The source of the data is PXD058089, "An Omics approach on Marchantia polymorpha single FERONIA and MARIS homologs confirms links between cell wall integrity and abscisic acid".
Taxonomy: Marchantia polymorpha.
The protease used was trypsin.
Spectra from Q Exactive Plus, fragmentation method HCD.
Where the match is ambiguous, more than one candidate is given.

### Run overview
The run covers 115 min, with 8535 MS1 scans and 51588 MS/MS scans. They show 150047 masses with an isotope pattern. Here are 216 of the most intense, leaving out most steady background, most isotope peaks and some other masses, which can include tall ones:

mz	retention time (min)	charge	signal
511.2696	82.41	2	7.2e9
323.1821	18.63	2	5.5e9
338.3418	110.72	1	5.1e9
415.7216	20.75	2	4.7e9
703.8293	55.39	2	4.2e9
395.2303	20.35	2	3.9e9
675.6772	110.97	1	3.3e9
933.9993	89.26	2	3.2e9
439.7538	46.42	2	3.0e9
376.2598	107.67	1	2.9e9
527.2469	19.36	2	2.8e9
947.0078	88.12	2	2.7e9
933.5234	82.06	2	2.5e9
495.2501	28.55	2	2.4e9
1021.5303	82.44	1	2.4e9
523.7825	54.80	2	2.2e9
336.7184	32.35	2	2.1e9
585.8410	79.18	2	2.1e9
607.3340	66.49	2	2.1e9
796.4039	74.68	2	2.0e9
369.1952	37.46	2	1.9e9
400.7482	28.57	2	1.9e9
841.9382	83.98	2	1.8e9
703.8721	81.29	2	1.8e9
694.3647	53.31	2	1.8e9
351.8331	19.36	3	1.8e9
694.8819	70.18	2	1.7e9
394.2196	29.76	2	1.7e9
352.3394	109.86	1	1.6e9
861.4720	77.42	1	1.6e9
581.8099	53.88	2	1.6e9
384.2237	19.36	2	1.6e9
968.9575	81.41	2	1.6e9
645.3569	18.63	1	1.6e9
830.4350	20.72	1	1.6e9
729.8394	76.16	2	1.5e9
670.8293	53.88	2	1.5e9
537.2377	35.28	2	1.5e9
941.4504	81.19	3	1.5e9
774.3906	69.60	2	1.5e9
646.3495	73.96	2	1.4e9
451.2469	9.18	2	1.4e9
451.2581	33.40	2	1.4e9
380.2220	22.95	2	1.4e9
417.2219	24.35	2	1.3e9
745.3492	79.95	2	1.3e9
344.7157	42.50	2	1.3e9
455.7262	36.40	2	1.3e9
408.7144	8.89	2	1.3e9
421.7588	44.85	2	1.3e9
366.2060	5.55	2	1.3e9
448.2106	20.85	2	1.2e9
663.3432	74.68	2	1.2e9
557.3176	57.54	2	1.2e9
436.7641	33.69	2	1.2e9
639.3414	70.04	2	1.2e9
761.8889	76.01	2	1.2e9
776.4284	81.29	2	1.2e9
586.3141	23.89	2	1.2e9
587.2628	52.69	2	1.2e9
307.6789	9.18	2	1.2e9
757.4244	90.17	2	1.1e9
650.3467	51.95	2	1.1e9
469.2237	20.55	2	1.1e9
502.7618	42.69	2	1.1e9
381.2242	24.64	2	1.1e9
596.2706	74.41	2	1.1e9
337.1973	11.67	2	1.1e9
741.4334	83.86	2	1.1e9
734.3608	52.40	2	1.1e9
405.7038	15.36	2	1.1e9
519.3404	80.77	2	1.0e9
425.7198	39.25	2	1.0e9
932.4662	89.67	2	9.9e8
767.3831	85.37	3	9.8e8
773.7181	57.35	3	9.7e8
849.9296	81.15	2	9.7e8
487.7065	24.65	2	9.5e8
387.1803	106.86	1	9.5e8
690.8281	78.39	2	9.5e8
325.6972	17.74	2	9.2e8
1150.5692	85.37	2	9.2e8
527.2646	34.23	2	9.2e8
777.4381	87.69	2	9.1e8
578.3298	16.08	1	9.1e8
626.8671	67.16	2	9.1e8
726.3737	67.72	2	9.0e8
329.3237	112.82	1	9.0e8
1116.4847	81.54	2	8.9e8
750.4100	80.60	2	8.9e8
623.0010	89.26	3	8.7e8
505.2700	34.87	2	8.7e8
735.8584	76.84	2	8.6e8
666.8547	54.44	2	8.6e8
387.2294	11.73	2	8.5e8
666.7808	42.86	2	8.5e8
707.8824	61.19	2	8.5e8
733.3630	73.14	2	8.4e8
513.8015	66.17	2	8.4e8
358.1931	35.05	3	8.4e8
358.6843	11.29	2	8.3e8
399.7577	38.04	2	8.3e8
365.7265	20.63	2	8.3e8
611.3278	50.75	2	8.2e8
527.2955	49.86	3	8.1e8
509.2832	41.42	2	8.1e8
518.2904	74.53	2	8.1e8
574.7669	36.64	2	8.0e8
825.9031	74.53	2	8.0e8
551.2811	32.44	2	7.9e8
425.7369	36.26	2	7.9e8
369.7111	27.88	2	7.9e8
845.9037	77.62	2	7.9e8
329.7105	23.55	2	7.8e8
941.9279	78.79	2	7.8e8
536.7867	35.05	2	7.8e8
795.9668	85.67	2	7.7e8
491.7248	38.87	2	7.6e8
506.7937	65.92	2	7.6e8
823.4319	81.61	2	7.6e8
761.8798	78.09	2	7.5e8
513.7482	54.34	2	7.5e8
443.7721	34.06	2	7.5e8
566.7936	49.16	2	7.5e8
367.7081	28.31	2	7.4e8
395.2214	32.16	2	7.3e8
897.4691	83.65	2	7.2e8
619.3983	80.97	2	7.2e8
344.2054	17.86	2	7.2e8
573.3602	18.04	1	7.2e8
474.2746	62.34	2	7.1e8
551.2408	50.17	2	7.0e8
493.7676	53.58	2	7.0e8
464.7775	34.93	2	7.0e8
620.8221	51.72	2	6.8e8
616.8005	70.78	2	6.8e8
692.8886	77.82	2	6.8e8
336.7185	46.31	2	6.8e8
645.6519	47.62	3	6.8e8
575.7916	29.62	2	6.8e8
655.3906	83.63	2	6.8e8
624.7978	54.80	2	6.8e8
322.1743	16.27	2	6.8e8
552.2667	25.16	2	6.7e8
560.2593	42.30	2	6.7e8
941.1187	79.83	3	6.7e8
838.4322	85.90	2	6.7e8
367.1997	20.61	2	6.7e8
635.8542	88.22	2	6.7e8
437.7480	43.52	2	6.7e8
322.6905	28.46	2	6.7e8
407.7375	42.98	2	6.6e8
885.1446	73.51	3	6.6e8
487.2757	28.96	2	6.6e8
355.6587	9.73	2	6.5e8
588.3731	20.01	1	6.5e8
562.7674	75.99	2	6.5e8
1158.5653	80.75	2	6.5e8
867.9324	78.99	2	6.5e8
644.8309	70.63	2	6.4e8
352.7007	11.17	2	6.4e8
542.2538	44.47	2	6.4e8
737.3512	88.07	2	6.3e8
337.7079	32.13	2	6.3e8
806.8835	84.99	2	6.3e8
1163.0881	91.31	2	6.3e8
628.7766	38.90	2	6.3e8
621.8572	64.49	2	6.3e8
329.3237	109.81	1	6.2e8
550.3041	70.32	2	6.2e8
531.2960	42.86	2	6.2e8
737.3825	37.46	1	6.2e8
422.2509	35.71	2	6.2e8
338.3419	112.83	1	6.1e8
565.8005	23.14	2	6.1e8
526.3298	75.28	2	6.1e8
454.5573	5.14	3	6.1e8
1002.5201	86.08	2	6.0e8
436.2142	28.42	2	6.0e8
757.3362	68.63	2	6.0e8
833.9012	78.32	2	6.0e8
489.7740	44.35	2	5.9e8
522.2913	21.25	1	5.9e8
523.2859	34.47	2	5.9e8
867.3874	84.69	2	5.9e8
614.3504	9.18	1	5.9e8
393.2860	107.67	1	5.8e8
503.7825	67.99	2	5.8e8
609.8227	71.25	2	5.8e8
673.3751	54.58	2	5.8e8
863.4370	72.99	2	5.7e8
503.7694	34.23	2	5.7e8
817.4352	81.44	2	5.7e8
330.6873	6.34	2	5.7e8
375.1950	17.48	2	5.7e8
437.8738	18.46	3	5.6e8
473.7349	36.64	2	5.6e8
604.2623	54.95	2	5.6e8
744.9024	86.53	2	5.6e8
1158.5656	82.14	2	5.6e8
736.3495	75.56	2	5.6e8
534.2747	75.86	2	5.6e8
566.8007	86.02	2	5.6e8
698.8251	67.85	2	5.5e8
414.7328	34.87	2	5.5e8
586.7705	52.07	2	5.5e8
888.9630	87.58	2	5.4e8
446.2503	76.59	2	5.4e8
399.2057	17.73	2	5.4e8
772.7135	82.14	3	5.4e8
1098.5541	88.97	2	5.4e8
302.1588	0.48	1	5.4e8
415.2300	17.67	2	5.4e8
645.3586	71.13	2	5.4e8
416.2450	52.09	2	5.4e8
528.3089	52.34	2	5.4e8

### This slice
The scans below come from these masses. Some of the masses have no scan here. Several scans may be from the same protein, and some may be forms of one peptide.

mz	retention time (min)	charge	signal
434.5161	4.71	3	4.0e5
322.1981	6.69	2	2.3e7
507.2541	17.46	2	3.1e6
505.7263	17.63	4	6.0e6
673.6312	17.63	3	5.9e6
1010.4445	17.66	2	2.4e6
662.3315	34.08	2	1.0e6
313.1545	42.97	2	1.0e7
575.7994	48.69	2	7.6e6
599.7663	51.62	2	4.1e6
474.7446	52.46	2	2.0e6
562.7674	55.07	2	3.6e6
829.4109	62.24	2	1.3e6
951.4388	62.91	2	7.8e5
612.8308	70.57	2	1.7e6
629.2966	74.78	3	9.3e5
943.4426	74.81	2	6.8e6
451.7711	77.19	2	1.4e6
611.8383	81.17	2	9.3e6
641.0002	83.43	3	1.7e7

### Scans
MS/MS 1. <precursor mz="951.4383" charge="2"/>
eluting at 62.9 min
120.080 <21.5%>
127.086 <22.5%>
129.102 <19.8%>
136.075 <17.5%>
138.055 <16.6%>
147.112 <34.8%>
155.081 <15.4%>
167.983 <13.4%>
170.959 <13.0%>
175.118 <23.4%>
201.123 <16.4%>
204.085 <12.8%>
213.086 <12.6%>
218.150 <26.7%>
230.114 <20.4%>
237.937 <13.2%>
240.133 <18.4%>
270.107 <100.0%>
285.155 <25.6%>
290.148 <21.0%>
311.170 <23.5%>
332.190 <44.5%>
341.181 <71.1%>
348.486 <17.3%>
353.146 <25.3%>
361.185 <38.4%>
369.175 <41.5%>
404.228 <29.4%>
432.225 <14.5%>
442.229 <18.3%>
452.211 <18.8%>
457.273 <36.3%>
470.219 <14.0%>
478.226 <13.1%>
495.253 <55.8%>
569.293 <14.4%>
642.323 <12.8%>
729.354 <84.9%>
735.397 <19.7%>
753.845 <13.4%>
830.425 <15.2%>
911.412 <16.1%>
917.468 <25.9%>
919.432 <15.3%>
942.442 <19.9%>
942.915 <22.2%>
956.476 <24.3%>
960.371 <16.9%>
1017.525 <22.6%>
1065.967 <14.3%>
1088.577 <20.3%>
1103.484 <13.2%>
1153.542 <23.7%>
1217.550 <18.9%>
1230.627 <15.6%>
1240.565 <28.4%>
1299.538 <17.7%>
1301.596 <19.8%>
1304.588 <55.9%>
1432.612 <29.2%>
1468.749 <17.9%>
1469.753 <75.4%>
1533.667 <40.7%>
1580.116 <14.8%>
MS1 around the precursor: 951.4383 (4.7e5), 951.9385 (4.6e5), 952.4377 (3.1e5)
Peptide call: GPDVTQSNM(ox)NISFYNAK
Probability: 99%
Close rivals: none in contention
Protein: Fe2OG dioxygenase domain-containing protein (Mp_3g11110, A0AAF6AZK9)
Peak annotations:
- 120.08: imm. F
- 127.09: a2
- 129.10: y1-H2O
- 136.08: imm. Y
- 147.11: y1
- 155.08: b2
- 201.12: y2-NH3
- 213.09: int. PD
- 218.15: y2
- 230.11: int. TQ
- 270.11: b3
- 332.19: y3
- 341.18: a4
- 369.18: b4
- 442.23: a5
- 452.21: b5-H2O
- 470.22: b5
- 478.23: y4-NH3
- 495.25: y4
- 642.32: y5
- 729.35: y6
- 919.43: p-CH4SO²⁺
- 942.92: p-NH3²⁺
- 956.48: y8
- 1217.55: y10
- 1304.59: y11
Probable second peptide in the scan: FAAAAPAAAAAVSSGSAAPAAAK, charge 2, m/z 950.50; its peaks: b3 290.15, b4 361.19, b5 432.23, y5 457.27, y11 917.47

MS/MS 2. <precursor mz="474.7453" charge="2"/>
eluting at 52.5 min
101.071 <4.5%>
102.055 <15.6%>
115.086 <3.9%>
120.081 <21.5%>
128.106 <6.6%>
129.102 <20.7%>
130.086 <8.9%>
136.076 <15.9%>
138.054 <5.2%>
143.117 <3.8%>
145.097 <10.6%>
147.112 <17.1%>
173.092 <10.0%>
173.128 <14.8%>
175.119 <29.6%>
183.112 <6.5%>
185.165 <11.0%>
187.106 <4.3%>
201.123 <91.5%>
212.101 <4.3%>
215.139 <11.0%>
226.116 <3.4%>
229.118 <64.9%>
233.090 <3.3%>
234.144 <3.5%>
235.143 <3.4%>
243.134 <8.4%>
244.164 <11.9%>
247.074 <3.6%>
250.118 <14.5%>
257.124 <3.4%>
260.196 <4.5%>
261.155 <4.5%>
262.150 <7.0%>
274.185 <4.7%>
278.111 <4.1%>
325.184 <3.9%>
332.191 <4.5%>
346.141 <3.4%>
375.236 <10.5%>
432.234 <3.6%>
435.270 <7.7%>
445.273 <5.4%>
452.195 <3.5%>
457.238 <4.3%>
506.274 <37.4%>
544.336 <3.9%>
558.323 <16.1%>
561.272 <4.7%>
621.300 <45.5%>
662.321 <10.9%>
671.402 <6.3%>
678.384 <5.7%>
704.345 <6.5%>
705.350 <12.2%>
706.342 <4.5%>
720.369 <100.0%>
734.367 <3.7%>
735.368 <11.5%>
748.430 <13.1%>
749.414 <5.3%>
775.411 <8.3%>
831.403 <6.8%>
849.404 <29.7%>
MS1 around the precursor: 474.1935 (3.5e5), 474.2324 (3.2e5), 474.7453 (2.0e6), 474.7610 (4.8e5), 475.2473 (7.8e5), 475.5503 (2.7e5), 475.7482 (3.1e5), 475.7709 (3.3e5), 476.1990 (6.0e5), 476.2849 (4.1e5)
Peptide call: VEVDMLSR
Probability: 99%
Close rivals: none in contention
Protein: Protein kinase domain-containing protein (Mp_7g08170, A0AAF6BXB4)
Peak annotations:
- 102.06: imm. E
- 175.12: y1
- 201.12: a2
- 229.12: b2
- 247.07: int. DM
- 262.15: y2
- 346.14: int. VDM
- 375.24: y3
- 506.27: y4
- 621.30: y5
- 720.37: y6
- 831.40: y7-H2O
- 849.40: y7

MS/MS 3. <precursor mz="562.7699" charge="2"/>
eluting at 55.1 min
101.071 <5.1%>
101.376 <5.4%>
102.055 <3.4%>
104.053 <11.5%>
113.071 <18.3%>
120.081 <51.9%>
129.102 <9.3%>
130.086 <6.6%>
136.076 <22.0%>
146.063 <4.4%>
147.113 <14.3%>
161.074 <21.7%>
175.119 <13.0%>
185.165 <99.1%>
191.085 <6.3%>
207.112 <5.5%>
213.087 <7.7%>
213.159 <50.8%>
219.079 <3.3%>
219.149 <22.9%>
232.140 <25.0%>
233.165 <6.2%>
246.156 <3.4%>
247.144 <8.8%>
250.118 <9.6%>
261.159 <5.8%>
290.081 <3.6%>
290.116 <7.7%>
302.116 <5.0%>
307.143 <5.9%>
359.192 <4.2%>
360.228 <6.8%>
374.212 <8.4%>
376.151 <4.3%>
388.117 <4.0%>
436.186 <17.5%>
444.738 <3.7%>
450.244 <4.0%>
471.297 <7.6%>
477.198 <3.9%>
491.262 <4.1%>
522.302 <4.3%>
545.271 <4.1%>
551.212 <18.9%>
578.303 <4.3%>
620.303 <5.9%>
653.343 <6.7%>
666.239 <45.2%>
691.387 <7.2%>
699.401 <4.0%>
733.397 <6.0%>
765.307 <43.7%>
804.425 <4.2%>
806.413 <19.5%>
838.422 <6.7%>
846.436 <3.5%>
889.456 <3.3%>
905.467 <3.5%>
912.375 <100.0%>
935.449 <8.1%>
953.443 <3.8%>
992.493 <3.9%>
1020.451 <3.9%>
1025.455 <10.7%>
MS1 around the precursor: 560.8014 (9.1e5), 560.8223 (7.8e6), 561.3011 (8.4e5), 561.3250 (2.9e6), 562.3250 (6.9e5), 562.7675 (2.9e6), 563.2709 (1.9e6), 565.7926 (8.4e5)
Peptide call: VLFVDDC(cam)EK
Probability: 98%
Close rivals: none in contention
Protein: Large ribosomal subunit protein uL4m (AXG93_3348s1010, A0A176VNE9)
Peak annotations:
- 102.06: imm. E
- 120.08: imm. F
- 129.10: y1-H2O
- 130.09: y1-NH3
- 147.11: y1
- 185.17: a2
- 213.16: b2
- 219.15: int. FV-CO
- 233.17: int. LF-CO
- 247.14: int. FV
- 261.16: int. LF
- 290.08: int. C(cam)E
- 360.23: b3
- 436.19: y3
- 477.20: int. FVDD
- 551.21: y4
- 666.24: y5
- 765.31: y6
- 912.38: y7
- 1025.46: y8

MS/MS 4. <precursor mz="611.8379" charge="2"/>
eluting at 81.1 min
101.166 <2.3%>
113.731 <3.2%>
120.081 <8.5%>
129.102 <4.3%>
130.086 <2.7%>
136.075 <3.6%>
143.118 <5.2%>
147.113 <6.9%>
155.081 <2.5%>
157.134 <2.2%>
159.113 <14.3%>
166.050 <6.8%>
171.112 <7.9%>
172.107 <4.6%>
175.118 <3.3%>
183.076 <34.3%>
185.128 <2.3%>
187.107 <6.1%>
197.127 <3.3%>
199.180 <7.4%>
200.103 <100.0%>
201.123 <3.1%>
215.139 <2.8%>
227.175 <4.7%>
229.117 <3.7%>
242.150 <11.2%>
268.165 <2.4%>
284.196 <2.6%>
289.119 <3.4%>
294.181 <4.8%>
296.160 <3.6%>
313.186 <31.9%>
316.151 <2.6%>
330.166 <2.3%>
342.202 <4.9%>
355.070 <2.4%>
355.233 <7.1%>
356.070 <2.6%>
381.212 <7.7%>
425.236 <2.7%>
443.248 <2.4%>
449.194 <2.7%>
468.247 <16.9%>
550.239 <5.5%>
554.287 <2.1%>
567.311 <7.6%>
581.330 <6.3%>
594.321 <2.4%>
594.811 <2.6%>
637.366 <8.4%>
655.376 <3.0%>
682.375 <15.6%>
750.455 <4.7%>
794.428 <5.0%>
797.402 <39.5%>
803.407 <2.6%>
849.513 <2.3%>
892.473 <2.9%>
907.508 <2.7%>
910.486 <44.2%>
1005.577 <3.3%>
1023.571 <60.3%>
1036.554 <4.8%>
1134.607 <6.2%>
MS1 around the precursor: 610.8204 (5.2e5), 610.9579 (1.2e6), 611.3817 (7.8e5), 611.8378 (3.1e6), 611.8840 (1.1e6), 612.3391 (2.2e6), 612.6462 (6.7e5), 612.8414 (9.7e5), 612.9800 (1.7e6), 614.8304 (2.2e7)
Peptide call: AQLLDTISSFK
Probability: 99%
Close rivals: none in contention
Protein: Fe2OG dioxygenase domain-containing protein (Mp_3g11110, A0AAF6AZK9)
Peak annotations:
- 120.08: imm. F
- 129.10: y1-H2O
- 130.09: y1-NH3
- 147.11: y1
- 172.11: a2
- 183.08: b2-NH3
- 197.13: int. TI-H2O
- 199.18: int. LL-CO
- 200.10: b2
- 201.12: int. IS
- 215.14: int. TI
- 227.18: int. LL
- 229.12: int. LD
- 242.15: int. QL
- 294.18: y2
- 296.16: b3-NH3
- 313.19: b3
- 330.17: int. LDT
- 342.20: int. LLD
- 355.23: int. QLL
- 381.21: y3
- 443.25: int. LLDT
- 468.25: y4
- 567.31: y10-H2O²⁺
- 581.33: y5
- 682.38: y6
- 797.40: y7
- 892.47: y8-H2O
- 910.49: y8
- 1023.57: y9
- 1134.61: y10-NH3

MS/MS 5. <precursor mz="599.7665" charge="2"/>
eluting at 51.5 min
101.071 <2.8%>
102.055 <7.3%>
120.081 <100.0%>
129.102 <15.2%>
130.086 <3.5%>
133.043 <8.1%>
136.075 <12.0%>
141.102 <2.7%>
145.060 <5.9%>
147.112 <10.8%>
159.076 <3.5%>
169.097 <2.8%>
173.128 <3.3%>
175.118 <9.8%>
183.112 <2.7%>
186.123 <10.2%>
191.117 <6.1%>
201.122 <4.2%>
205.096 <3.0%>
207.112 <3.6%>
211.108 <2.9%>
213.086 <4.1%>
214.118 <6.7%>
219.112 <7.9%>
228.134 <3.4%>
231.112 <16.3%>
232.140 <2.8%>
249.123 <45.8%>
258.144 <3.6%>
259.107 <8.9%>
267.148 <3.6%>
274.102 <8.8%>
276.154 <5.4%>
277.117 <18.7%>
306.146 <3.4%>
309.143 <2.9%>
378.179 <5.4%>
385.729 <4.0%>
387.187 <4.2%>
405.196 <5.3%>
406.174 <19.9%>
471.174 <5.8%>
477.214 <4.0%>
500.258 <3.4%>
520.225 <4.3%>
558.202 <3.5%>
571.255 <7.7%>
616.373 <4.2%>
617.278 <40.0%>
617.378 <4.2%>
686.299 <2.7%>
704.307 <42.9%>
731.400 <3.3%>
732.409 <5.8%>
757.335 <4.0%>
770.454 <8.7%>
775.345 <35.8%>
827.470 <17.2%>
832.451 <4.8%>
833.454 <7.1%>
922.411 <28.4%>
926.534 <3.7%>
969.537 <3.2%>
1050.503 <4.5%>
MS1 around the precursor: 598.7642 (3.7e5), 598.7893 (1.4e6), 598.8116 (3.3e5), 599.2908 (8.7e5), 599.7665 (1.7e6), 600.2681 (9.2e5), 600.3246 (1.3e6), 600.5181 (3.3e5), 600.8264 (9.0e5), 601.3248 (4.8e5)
Peptide call: EFFASPDEEK
Probability: 99%
Close rivals: none in contention
Protein: Fe2OG dioxygenase domain-containing protein (Mp_3g11110, A0AAF6AZK9)
Peak annotations:
- 102.06: a1
- 120.08: imm. F
- 129.10: y1-H2O
- 130.09: y1-NH3
- 147.11: y1
- 159.08: int. AS
- 191.12: int. FA-CO
- 213.09: int. PD
- 219.11: int. FA
- 249.12: a2
- 258.14: y2-H2O
- 259.11: b2-H2O
- 276.15: y2
- 277.12: b2
- 306.15: int. FAS
- 309.14: y5²⁺
- 387.19: y3-H2O
- 405.20: y3
- 406.17: b3-H2O
- 471.17: int. PDEE
- 477.21: b4-H2O
- 520.23: y4
- 617.28: y5
- 686.30: y6-H2O
- 704.31: y6
- 757.34: y7-H2O
- 775.35: y7
- 922.41: y8
Probable second peptide in the scan: SGEVGPSANLIR, charge 2, m/z 600.32; its peaks: b2 145.06, y1 175.12, b3 274.10, y7 770.45, y8 827.47, y9 926.53

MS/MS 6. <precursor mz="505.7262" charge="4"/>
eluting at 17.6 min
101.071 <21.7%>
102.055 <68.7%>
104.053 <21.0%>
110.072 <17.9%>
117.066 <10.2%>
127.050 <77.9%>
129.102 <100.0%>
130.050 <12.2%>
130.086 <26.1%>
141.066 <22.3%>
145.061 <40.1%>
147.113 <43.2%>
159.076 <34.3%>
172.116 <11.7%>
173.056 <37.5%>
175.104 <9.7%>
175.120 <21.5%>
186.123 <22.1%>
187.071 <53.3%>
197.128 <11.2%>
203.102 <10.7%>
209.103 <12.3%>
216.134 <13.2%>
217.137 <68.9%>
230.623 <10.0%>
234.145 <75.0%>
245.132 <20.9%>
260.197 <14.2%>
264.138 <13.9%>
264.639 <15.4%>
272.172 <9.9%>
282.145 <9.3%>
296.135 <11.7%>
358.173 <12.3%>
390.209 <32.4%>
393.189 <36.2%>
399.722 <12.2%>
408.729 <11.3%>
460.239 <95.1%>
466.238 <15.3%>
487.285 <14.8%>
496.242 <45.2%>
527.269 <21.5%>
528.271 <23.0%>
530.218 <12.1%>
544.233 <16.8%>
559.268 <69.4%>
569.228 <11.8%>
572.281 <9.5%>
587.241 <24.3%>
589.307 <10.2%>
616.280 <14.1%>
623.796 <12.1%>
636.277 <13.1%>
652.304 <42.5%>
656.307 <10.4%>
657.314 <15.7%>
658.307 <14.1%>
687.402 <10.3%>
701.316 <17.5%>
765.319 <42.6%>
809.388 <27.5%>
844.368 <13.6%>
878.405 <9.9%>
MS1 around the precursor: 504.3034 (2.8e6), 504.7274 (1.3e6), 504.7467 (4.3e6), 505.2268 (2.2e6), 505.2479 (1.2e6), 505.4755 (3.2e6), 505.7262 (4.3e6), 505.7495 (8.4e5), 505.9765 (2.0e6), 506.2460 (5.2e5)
Peptide call: GDGKGDGEGEGEDEKVPESK as its M+1 isotope
Probability: 99%
Close rivals: none in contention
Protein: Uncharacterized protein (AXG93_1617s1300, A0A176W8K9)
Peak annotations:
- 102.06: imm. E
- 129.10: y1-H2O
- 130.09: y1-NH3
- 145.06: a2
- 147.11: y1
- 173.06: b2
- 216.13: y2-H2O
- 230.62: y4²⁺
- 234.15: y2
- 358.17: b4
- 399.72: y7-H2O²⁺
- 408.73: y7²⁺
- 460.24: y4
- 466.24: y8²⁺
- 530.22: b6
- 559.27: y10²⁺
- 569.23: b7-H2O
- 587.24: b7
- 616.28: y18³⁺
- 623.80: y11²⁺
- 652.30: y12²⁺
- 687.40: y6

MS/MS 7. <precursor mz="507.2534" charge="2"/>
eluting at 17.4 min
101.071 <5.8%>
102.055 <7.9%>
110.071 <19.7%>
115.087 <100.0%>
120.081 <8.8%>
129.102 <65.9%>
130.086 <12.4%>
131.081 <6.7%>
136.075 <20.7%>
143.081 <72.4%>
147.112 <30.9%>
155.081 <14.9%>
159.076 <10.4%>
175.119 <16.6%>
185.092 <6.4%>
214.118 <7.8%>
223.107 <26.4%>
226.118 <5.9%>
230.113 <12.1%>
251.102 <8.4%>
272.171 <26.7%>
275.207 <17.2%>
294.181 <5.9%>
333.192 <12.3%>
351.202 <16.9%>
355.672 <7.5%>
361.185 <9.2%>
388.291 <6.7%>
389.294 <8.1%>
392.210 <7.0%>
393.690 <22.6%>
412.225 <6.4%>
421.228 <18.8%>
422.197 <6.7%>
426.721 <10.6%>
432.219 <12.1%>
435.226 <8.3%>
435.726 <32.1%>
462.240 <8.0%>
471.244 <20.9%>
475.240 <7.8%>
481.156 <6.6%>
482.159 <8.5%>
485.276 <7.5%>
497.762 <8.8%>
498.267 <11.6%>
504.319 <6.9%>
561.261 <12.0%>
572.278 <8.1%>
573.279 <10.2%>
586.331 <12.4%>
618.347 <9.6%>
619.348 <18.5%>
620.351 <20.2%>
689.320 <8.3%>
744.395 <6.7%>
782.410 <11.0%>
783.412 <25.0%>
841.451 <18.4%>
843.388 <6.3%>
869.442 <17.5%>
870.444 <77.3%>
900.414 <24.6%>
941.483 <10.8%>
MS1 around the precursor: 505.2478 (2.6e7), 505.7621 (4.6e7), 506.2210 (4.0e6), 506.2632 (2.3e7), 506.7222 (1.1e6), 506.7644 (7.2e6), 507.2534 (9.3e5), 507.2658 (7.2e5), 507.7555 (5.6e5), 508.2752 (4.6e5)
Peptide call: IGGPQEAGER
Probability: 90%
Close rivals: none in contention
Protein: PsbP C-terminal domain-containing protein (Mp_5g12920, A0AAF6BHS3)
Peak annotations:
- 101.07: imm. Q
- 102.06: imm. E
- 175.12: y1
- 361.19: y3
- 393.69: y7²⁺
- 422.20: y8²⁺
- 432.22: y4
- 561.26: y5
- 689.32: y6
- 843.39: y8
- 900.41: y9

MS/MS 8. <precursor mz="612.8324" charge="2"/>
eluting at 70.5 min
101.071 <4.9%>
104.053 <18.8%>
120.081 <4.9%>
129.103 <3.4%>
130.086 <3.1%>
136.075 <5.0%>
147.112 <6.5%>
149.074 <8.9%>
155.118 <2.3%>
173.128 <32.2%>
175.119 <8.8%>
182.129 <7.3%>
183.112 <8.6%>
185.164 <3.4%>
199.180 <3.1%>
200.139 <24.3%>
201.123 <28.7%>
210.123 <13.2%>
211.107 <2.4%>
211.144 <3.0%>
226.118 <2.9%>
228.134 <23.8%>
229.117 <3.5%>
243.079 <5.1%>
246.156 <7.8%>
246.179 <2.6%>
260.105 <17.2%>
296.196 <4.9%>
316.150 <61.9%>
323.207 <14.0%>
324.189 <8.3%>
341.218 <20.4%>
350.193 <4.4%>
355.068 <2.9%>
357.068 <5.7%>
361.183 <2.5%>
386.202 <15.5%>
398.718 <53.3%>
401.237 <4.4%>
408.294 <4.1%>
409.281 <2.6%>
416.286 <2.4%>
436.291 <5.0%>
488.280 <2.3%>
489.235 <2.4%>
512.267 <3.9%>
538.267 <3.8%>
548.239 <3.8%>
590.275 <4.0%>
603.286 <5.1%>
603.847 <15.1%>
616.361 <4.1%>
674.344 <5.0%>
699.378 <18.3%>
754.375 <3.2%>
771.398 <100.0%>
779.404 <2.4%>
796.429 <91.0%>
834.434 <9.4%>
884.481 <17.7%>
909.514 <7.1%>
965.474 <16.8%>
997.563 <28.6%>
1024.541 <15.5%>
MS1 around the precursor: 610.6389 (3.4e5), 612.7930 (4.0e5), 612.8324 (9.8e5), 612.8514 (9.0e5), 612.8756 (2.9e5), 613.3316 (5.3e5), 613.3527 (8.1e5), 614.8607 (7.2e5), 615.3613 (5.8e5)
Peptide call: SLDLPPIQGER
Probability: 99%
Close rivals: none in contention
Protein: PsbP C-terminal domain-containing protein (Mp_5g12920, A0AAF6BHS3)
Peak annotations:
- 101.07: imm. Q
- 173.13: a2
- 175.12: y1
- 183.11: b2-H2O
- 201.12: b2
- 211.14: int. LP
- 229.12: int. LD
- 316.15: b3
- 350.19: y6²⁺
- 361.18: y3
- 398.72: y7²⁺
- 699.38: y6
- 779.40: y7-NH3
- 796.43: y7
- 909.51: y8
- 1024.54: y9
Probable second peptide in the scan: QVIIPGELEAR, charge 2, m/z 612.85; its peaks: b2 228.13, y2 246.16, b3 341.22, y4 488.28, y6 674.34, y7 771.40, y8 884.48, y9 997.56

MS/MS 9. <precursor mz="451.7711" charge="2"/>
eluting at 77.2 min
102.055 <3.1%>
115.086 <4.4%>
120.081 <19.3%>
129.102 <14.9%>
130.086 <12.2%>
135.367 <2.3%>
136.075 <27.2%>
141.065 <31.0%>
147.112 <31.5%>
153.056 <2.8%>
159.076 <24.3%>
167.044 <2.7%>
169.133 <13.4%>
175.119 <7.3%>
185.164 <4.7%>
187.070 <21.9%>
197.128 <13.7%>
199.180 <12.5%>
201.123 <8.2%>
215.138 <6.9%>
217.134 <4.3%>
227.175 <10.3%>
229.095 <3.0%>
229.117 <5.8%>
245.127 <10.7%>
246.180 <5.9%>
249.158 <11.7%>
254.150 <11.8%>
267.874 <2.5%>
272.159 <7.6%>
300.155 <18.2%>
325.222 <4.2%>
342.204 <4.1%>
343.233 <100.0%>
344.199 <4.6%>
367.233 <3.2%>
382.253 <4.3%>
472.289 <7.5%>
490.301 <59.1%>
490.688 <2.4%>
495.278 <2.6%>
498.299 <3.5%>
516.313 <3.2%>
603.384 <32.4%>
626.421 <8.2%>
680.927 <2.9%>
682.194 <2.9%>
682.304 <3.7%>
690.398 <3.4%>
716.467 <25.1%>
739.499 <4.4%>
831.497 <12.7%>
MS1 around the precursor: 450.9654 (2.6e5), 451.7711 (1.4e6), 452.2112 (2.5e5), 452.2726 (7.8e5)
Peptide call: ADLLFPVK
Probability: 99%
Close rivals: none in contention
Protein: PsbP C-terminal domain-containing protein (Mp_5g12920, A0AAF6BHS3)
Peak annotations:
- 120.08: imm. F
- 129.10: y1-H2O
- 130.09: y1-NH3
- 147.11: y1
- 159.08: a2
- 169.13: int. PV-CO
- 187.07: b2
- 197.13: int. PV
- 199.18: int. LL-CO
- 201.12: int. DL-CO
- 217.13: int. FP-CO
- 227.18: int. LL
- 229.12: int. DL
- 245.13: int. FP
- 246.18: y2
- 272.16: a3
- 300.16: b3
- 325.22: y3-H2O
- 342.20: int. DLL
- 343.23: y3
- 472.29: y4-H2O
- 490.30: y4
- 603.38: y5
- 716.47: y6
- 831.50: y7

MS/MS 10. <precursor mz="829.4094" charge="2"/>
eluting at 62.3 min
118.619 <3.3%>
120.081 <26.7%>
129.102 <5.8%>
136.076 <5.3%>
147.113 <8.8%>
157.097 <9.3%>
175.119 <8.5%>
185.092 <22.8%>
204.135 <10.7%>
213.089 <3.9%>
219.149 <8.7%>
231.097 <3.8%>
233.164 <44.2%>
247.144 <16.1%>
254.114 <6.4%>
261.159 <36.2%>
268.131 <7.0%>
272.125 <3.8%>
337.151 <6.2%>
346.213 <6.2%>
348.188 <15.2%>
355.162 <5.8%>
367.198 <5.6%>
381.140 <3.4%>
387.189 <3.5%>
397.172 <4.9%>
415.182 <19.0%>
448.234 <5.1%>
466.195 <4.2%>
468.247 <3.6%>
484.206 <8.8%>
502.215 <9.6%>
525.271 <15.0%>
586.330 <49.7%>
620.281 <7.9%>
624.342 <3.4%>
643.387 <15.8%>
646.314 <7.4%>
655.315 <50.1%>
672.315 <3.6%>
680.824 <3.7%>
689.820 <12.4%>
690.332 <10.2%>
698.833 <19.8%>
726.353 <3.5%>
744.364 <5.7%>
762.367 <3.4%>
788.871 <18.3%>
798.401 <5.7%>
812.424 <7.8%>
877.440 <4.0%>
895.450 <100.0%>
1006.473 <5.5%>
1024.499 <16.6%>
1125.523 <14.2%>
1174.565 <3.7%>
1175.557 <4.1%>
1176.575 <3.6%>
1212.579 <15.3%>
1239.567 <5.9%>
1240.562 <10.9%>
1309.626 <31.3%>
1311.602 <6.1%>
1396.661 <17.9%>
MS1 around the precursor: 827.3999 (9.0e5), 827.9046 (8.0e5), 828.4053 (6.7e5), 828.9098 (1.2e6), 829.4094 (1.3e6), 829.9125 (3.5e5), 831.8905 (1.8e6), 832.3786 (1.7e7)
Peptide call: FLSPSTEPSSVGTYGK as its M+1 isotope
Probability: 99%
Close rivals: none in contention
Protein: RAVE complex protein Rav1 C-terminal domain-containing protein (Mp_1g21310, A0AAF6ASL9)
Peak annotations:
- 120.08: imm. F
- 129.10: y1-H2O
- 136.08: imm. Y
- 147.11: y1
- 157.10: int. VG
- 185.09: int. SP
- 204.14: y2
- 213.09: int. TE-H2O
- 231.10: int. TE
- 233.16: a2
- 254.11: int. SPS-H2O
- 261.16: b2
- 272.13: int. SPS
- 348.19: b3
- 367.20: y3
- 415.18: int. PSTE
- 448.23: y9²⁺
- 468.25: y4
- 525.27: y5
- 624.34: y6
- 646.31: y13-H2O²⁺
- 655.32: y13²⁺
- 689.82: y14-H2O²⁺
- 690.33: y14-NH3²⁺
- 698.83: y14²⁺
- 744.36: b7-H2O
- 762.37: b7
- 798.40: y8
- 877.44: y9-H2O
- 895.45: y9
- 1006.47: y10-H2O
- 1024.50: y10
- 1212.58: y12
- 1309.63: y13
- 1396.66: y14

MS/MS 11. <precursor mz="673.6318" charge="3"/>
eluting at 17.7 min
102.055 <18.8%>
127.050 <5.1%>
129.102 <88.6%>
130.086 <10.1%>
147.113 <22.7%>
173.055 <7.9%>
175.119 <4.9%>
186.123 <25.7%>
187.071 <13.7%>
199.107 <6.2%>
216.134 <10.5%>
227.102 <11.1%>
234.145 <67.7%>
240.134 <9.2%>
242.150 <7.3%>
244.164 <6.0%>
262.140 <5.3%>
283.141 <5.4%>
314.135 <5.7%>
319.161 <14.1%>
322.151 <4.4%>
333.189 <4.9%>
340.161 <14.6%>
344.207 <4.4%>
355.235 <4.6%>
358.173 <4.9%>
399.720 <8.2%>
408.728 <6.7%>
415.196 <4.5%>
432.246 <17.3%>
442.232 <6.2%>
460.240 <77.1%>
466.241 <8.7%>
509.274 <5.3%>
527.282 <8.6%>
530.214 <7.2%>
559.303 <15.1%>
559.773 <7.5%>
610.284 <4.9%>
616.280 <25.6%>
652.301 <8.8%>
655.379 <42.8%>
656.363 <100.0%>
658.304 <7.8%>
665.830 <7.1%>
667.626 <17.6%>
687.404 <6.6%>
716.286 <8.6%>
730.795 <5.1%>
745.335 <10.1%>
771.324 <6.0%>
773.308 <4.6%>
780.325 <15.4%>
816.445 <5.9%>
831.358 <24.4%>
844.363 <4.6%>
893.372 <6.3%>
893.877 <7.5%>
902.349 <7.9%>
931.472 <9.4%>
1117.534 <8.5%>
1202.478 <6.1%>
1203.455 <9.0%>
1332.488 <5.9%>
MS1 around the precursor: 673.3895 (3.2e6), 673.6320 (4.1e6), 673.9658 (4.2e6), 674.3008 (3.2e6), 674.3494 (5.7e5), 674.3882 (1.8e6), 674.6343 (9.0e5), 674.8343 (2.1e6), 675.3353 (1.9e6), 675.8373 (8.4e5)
Peptide call: GDGKGDGEGEGEDEKVPESK
Probability: 99%
Close rivals: none in contention
Protein: Uncharacterized protein (AXG93_1617s1300, A0A176W8K9)
Peak annotations:
- 102.06: imm. E
- 129.10: y1-H2O
- 130.09: y1-NH3
- 147.11: y1
- 173.06: b2
- 186.12: int. GK
- 187.07: int. GE
- 199.11: int. PE-CO
- 216.13: y2-H2O
- 227.10: int. PE
- 234.15: y2
- 314.14: int. PES
- 340.16: b4-H2O
- 344.21: y6²⁺
- 358.17: b4
- 399.72: y7-H2O²⁺
- 408.73: y7²⁺
- 415.20: b5
- 442.23: y4-H2O
- 460.24: y4
- 466.24: y8²⁺
- 530.21: b6
- 559.30: y5
- 616.28: y18³⁺
- 652.30: y12²⁺
- 667.63: p-H2O³⁺
- 687.40: y6
- 716.29: b8
- 730.80: b15²⁺
- 745.34: y14²⁺
- 771.32: b16-H2O²⁺
- 773.31: b9
- 780.33: b16²⁺
- 816.45: y7
- 831.36: y16²⁺
- 893.37: b18²⁺
- 893.88: b18²⁺ M+1
- 902.35: b10
- 931.47: y8
- 1117.53: y10
- 1203.46: b13
- 1332.49: b14

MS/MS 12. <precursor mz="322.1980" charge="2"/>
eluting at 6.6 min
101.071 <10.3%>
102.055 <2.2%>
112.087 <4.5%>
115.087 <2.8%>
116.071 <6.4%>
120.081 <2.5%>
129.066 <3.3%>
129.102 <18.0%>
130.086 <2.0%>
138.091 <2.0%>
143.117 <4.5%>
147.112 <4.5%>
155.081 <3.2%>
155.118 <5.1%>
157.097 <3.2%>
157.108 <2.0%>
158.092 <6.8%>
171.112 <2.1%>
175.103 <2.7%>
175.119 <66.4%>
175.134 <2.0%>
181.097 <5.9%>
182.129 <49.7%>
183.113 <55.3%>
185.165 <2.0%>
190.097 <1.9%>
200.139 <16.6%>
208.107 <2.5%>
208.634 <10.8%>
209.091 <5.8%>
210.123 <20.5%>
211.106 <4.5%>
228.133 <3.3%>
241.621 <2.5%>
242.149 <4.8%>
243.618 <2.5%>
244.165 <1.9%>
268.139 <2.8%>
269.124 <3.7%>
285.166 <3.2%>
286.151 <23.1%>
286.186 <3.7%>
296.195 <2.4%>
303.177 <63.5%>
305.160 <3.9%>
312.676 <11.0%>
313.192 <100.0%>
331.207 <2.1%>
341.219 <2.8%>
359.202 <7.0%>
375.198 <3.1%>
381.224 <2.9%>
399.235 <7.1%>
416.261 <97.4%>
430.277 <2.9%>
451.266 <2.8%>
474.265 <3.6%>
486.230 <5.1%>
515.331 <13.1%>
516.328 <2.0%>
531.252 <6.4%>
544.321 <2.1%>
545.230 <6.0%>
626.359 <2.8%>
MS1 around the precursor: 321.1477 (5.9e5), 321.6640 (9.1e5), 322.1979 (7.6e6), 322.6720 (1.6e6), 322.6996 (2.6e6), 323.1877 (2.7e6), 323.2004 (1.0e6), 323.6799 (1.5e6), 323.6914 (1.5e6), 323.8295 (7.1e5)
Peptide call: unassigned

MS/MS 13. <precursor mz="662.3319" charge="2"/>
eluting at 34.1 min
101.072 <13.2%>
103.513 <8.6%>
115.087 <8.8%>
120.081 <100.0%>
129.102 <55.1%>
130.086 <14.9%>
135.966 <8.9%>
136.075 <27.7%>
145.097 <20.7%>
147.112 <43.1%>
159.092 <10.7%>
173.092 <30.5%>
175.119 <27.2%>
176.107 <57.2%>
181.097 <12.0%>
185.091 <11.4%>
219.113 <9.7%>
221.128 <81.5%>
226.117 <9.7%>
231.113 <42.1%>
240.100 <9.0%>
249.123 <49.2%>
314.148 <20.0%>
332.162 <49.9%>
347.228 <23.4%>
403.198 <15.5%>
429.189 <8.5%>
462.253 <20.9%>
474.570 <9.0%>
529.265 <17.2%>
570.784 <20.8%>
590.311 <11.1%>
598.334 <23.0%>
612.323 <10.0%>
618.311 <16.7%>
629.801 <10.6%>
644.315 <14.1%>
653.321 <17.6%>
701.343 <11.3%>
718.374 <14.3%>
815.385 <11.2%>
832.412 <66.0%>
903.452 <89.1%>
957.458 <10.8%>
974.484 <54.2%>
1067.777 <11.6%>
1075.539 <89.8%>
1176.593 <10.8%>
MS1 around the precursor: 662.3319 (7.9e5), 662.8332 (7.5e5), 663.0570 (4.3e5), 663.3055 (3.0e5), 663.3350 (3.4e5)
Peptide call: FTTAANQQDSLK
Probability: 99%
Close rivals: none in contention
Protein: RAVE complex protein Rav1 C-terminal domain-containing protein (Mp_1g21310, A0AAF6ASL9)
Peak annotations:
- 101.07: imm. Q
- 120.08: imm. F
- 129.10: y1-H2O
- 130.09: y1-NH3
- 145.10: int. TA-CO
- 147.11: y1
- 173.09: int. TA
- 221.13: a2
- 231.11: b2-H2O
- 249.12: b2
- 332.16: b3-H2O
- 347.23: y3
- 403.20: b4-H2O
- 462.25: y4
- 529.27: y10-H2O²⁺
- 590.31: y5
- 653.32: p-H2O²⁺
- 701.34: y6-NH3
- 718.37: y6
- 815.39: y7-NH3
- 832.41: y7
- 903.45: y8
- 957.46: y9-NH3
- 974.48: y9
- 1075.54: y10
- 1176.59: y11

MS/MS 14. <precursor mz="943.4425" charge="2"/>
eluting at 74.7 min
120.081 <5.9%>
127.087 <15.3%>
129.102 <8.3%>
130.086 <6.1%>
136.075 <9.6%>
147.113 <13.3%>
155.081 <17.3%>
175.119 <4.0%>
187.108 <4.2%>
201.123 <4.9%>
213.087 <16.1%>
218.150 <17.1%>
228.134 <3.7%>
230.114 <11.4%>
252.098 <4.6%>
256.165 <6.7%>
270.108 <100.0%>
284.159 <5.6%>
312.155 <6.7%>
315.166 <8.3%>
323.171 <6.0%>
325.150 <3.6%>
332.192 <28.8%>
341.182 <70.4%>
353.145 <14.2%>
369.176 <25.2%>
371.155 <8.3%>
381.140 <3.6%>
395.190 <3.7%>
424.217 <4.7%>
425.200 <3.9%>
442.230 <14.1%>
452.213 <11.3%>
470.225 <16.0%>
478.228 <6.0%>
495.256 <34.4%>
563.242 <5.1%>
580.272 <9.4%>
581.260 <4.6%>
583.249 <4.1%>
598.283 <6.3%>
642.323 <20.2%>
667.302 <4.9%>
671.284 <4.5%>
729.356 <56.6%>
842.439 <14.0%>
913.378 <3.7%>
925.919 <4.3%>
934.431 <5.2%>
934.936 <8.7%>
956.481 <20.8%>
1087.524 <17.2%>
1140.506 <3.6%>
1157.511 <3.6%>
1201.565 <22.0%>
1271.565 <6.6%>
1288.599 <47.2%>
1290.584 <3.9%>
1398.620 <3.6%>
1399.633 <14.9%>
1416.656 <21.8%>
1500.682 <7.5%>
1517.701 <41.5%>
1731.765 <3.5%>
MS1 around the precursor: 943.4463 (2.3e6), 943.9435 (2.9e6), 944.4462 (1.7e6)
Against scan 1, this peptide measures about 15.99 Da lighter. The peaks in common include scan 1's b5, y1, y2, y3, y4, y5, y6 and y8. Moved by the same mass: that scan's y10 to 1201.57, y11 to 1288.60.
Peptide call: GPDVTQSNMNISFYNAK
Probability: 99%
Close rivals: none in contention
Protein: Fe2OG dioxygenase domain-containing protein (Mp_3g11110, A0AAF6AZK9)
Peak annotations:
- 120.08: imm. F
- 127.09: a2
- 129.10: y1-H2O
- 130.09: y1-NH3
- 136.08: imm. Y
- 147.11: y1
- 155.08: b2
- 201.12: y2-NH3
- 213.09: int. PD
- 218.15: y2
- 228.13: int. NI
- 230.11: int. TQ
- 252.10: b3-H2O
- 270.11: b3
- 312.16: int. PDV
- 315.17: y3-NH3
- 332.19: y3
- 341.18: a4
- 369.18: b4
- 442.23: a5
- 452.21: b5-H2O
- 470.23: b5
- 478.23: y4-NH3
- 495.26: y4
- 580.27: b6-H2O
- 581.26: b6-NH3
- 598.28: b6
- 642.32: y5
- 667.30: b7-H2O
- 729.36: y6
- 842.44: y7
- 913.38: b9-NH3
- 934.43: p-H2O²⁺
- 934.94: p-H2O²⁺ M+1
- 956.48: y8
- 1087.52: y9
- 1140.51: b11-NH3
- 1201.57: y10
- 1271.57: y11-NH3
- 1288.60: y11
- 1399.63: y12-NH3
- 1416.66: y12
- 1500.68: y13-NH3
- 1517.70: y13

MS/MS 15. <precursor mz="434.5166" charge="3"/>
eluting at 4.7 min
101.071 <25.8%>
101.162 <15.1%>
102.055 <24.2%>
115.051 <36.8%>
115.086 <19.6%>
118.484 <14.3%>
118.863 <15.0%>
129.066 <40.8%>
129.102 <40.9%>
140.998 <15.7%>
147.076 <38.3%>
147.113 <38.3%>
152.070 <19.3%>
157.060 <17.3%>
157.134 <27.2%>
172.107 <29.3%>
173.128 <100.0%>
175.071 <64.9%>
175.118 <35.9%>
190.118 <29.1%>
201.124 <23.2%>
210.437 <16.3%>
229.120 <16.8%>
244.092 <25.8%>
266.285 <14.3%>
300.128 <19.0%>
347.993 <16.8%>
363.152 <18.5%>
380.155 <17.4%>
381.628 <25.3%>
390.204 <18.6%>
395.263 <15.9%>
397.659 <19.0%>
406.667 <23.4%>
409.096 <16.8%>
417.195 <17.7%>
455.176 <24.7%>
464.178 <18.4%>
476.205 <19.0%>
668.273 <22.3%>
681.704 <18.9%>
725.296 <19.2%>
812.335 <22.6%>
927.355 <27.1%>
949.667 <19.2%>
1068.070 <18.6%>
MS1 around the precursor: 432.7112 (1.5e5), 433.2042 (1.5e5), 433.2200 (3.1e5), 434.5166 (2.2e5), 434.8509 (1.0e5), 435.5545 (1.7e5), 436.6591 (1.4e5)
Peptide call: SSSIDSGSSGHGHS
Probability: 90%
Close rivals: none in contention
Protein: Protein kinase domain-containing protein (Mp_7g08170, A0AAF6BXB4)
Peak annotations:
- 147.08: a2
- 157.06: b2-H2O
- 175.07: b2
- 244.09: b3-H2O
- 300.13: y3
- 363.15: y8²⁺
- 397.66: y9-H2O²⁺
- 406.67: y9²⁺
- 455.18: y10-H2O²⁺
- 464.18: y10²⁺
- 476.21: y5-H2O
- 668.27: y7
- 725.30: y8
- 812.34: y9
- 927.36: y10

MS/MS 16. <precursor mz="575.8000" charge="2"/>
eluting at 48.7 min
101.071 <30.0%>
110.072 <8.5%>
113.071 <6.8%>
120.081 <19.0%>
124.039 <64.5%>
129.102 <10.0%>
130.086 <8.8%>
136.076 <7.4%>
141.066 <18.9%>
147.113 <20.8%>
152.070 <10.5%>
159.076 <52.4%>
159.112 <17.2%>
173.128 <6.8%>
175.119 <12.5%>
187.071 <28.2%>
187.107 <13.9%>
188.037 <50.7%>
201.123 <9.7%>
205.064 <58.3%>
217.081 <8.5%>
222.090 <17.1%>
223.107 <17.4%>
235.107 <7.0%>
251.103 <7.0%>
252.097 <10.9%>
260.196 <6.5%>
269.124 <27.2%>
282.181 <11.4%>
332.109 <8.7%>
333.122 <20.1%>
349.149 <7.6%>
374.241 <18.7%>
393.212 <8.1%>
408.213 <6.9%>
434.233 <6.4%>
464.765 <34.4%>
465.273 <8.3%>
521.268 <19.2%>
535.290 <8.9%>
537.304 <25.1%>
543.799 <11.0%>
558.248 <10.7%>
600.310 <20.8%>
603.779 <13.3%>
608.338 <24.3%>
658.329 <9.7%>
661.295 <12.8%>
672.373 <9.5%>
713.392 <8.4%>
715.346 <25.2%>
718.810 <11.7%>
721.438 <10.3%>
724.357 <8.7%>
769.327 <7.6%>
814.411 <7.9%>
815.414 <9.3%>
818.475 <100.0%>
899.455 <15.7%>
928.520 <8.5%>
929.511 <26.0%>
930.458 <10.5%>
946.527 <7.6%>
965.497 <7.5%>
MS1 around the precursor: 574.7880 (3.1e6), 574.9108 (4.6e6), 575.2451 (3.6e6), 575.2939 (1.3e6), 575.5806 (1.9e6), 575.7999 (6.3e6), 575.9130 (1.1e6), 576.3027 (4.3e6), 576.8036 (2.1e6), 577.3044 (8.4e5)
Peptide call: GM(ox)QPLAYNIK
Probability: 99%
Close rivals: none in contention
Protein: Ribosomal protein S6 (AXG93_1544s1200, A0A176VQB1)
Peak annotations:
- 101.07: imm. Q
- 129.10: y1-H2O
- 130.09: y1-NH3
- 136.08: imm. Y
- 141.07: b2-CH4SO
- 147.11: y1
- 205.06: b2
- 260.20: y2
- 269.12: b3-CH4SO
- 282.18: int. PLA
- 333.12: b3
- 349.15: int. AYN
- 374.24: y3
- 537.30: y4
- 543.80: p-CH4SO²⁺
- 608.34: y5
- 672.37: int. PLAYNI
- 818.48: y7
- 929.51: y8-NH3
- 946.53: y8
Probable second peptide in the scan: DATDDFEDVGHSTSAR, charge 3, m/z 574.91; its peaks: y1 175.12, b2 187.07, y4 434.23, y5 521.27, y6 658.33, y7 715.35, y8 814.41

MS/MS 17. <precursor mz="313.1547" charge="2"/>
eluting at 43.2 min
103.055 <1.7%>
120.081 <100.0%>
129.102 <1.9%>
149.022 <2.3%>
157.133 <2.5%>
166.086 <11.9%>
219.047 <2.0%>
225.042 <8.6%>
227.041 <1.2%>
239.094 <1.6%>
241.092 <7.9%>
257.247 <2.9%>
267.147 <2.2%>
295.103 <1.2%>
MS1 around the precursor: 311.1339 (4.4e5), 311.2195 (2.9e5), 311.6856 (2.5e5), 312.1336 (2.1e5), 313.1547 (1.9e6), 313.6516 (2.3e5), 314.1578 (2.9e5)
Peptide call: unidentified

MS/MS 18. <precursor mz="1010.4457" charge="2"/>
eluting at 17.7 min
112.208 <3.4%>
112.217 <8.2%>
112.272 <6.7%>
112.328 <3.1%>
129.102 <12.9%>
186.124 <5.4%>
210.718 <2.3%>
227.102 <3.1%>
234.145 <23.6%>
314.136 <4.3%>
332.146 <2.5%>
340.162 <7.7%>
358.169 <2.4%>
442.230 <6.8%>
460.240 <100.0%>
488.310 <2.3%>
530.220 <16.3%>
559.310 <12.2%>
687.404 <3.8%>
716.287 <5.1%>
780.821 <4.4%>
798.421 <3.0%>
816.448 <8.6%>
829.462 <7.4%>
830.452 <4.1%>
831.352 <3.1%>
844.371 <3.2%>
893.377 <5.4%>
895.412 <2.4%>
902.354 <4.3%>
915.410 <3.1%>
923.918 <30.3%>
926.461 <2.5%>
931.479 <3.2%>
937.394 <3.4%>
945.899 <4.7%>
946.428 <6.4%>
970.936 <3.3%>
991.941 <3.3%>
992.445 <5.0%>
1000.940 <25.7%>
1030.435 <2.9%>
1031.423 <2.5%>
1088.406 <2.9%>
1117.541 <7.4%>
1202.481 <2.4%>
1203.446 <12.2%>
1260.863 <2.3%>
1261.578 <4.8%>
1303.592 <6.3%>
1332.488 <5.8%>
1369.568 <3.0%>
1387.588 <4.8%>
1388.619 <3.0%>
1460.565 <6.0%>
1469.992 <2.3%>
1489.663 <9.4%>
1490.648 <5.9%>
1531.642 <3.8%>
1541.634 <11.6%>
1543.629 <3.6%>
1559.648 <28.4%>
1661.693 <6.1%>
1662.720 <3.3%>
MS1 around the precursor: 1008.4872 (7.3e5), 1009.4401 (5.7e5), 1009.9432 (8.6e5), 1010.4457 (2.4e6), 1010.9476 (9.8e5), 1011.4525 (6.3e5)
Peptide call: GDGKGDGEGEGEDEKVPESK as its M+1 isotope
Probability: 99%
Close rivals: none in contention
Protein: Uncharacterized protein (AXG93_1617s1300, A0A176W8K9)
Peak annotations:
- 129.10: y1-H2O
- 186.12: int. GK
- 227.10: int. PE
- 234.15: y2
- 314.14: int. PES
- 340.16: b4-H2O
- 358.17: b4
- 442.23: y4-H2O
- 460.24: y4
- 530.22: b6
- 559.31: y5
- 687.40: y6
- 716.29: b8
- 816.45: y7
- 831.35: y16²⁺
- 893.38: b18²⁺
- 895.41: y17²⁺
- 902.35: b10
- 915.41: y18-NH3²⁺
- 923.92: y18²⁺
- 931.48: y8
- 1000.94: p-H2O²⁺
- 1088.41: b12
- 1117.54: y10
- 1203.45: b13
- 1303.59: y12
- 1332.49: b14
- 1460.57: b15
- 1489.66: y14
- 1531.64: a16
- 1541.63: b16-H2O
- 1559.65: b16
- 1661.69: y16

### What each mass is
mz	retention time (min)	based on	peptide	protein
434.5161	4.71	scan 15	SSSIDSGSSGHGHS	Protein kinase domain-containing protein (A0AAF6BXB4)
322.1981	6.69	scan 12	no label	-
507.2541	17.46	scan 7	IGGPQEAGER	PsbP C-terminal domain-containing protein (A0AAF6BHS3)
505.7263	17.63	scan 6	GDGKGDGEGEGEDEKVPESK as its M+1 isotope	Uncharacterized protein (A0A176W8K9)
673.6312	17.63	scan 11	GDGKGDGEGEGEDEKVPESK	Uncharacterized protein (A0A176W8K9)
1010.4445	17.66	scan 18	GDGKGDGEGEGEDEKVPESK as its M+1 isotope	Uncharacterized protein (A0A176W8K9)
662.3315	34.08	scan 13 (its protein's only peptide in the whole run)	FTTAANQQDSLK	RAVE complex protein Rav1 C-terminal domain-containing protein (A0AAF6ASL9) (rests on one peptide)
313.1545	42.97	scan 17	no label	-
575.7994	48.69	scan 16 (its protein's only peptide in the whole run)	GM(ox)QPLAYNIK	Ribosomal protein S6 (A0A176VQB1) (rests on one peptide)
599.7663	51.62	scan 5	EFFASPDEEK	Fe2OG dioxygenase domain-containing protein (A0AAF6AZK9)
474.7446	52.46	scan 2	VEVDMLSR	Protein kinase domain-containing protein (A0AAF6BXB4)
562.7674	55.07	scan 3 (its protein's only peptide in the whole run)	VLFVDDC(cam)EK	Large ribosomal subunit protein uL4m (A0A176VNE9) (rests on one peptide)
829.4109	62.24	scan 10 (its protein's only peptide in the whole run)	FLSPSTEPSSVGTYGK as its M+1 isotope	RAVE complex protein Rav1 C-terminal domain-containing protein (A0AAF6ASL9) (rests on one peptide)
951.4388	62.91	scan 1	GPDVTQSNM(ox)NISFYNAK	Fe2OG dioxygenase domain-containing protein (A0AAF6AZK9)
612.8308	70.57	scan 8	SLDLPPIQGER	PsbP C-terminal domain-containing protein (A0AAF6BHS3)
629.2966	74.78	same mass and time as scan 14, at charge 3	GPDVTQSNMNISFYNAK	Fe2OG dioxygenase domain-containing protein (A0AAF6AZK9)
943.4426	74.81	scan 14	GPDVTQSNMNISFYNAK	Fe2OG dioxygenase domain-containing protein (A0AAF6AZK9)
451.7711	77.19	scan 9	ADLLFPVK	PsbP C-terminal domain-containing protein (A0AAF6BHS3)
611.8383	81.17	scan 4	AQLLDTISSFK	Fe2OG dioxygenase domain-containing protein (A0AAF6AZK9)
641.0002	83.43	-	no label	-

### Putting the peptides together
- Scans 1, 4, 5 and 14: 3 peptides of Fe2OG dioxygenase domain-containing protein (Mp_3g11110, A0AAF6AZK9). These scans cover residues 77-86, 181-197 and 325-335 of its 369 residues.
- Scans 2 and 15: 2 peptides of Protein kinase domain-containing protein (Mp_7g08170, A0AAF6BXB4). These scans cover residues 153-160 and 412-425 of its 425 residues.
- Scans 7, 8 and 9: 3 peptides of PsbP C-terminal domain-containing protein (Mp_5g12920, A0AAF6BHS3). These scans cover residues 156-163, 202-212 and 253-262 of its 350 residues.
- Scans 10 and 13: 2 peptides of RAVE complex protein Rav1 C-terminal domain-containing protein (Mp_1g21310, A0AAF6ASL9). These scans cover residues 1090-1105 and 1866-1877 of its 2366 residues.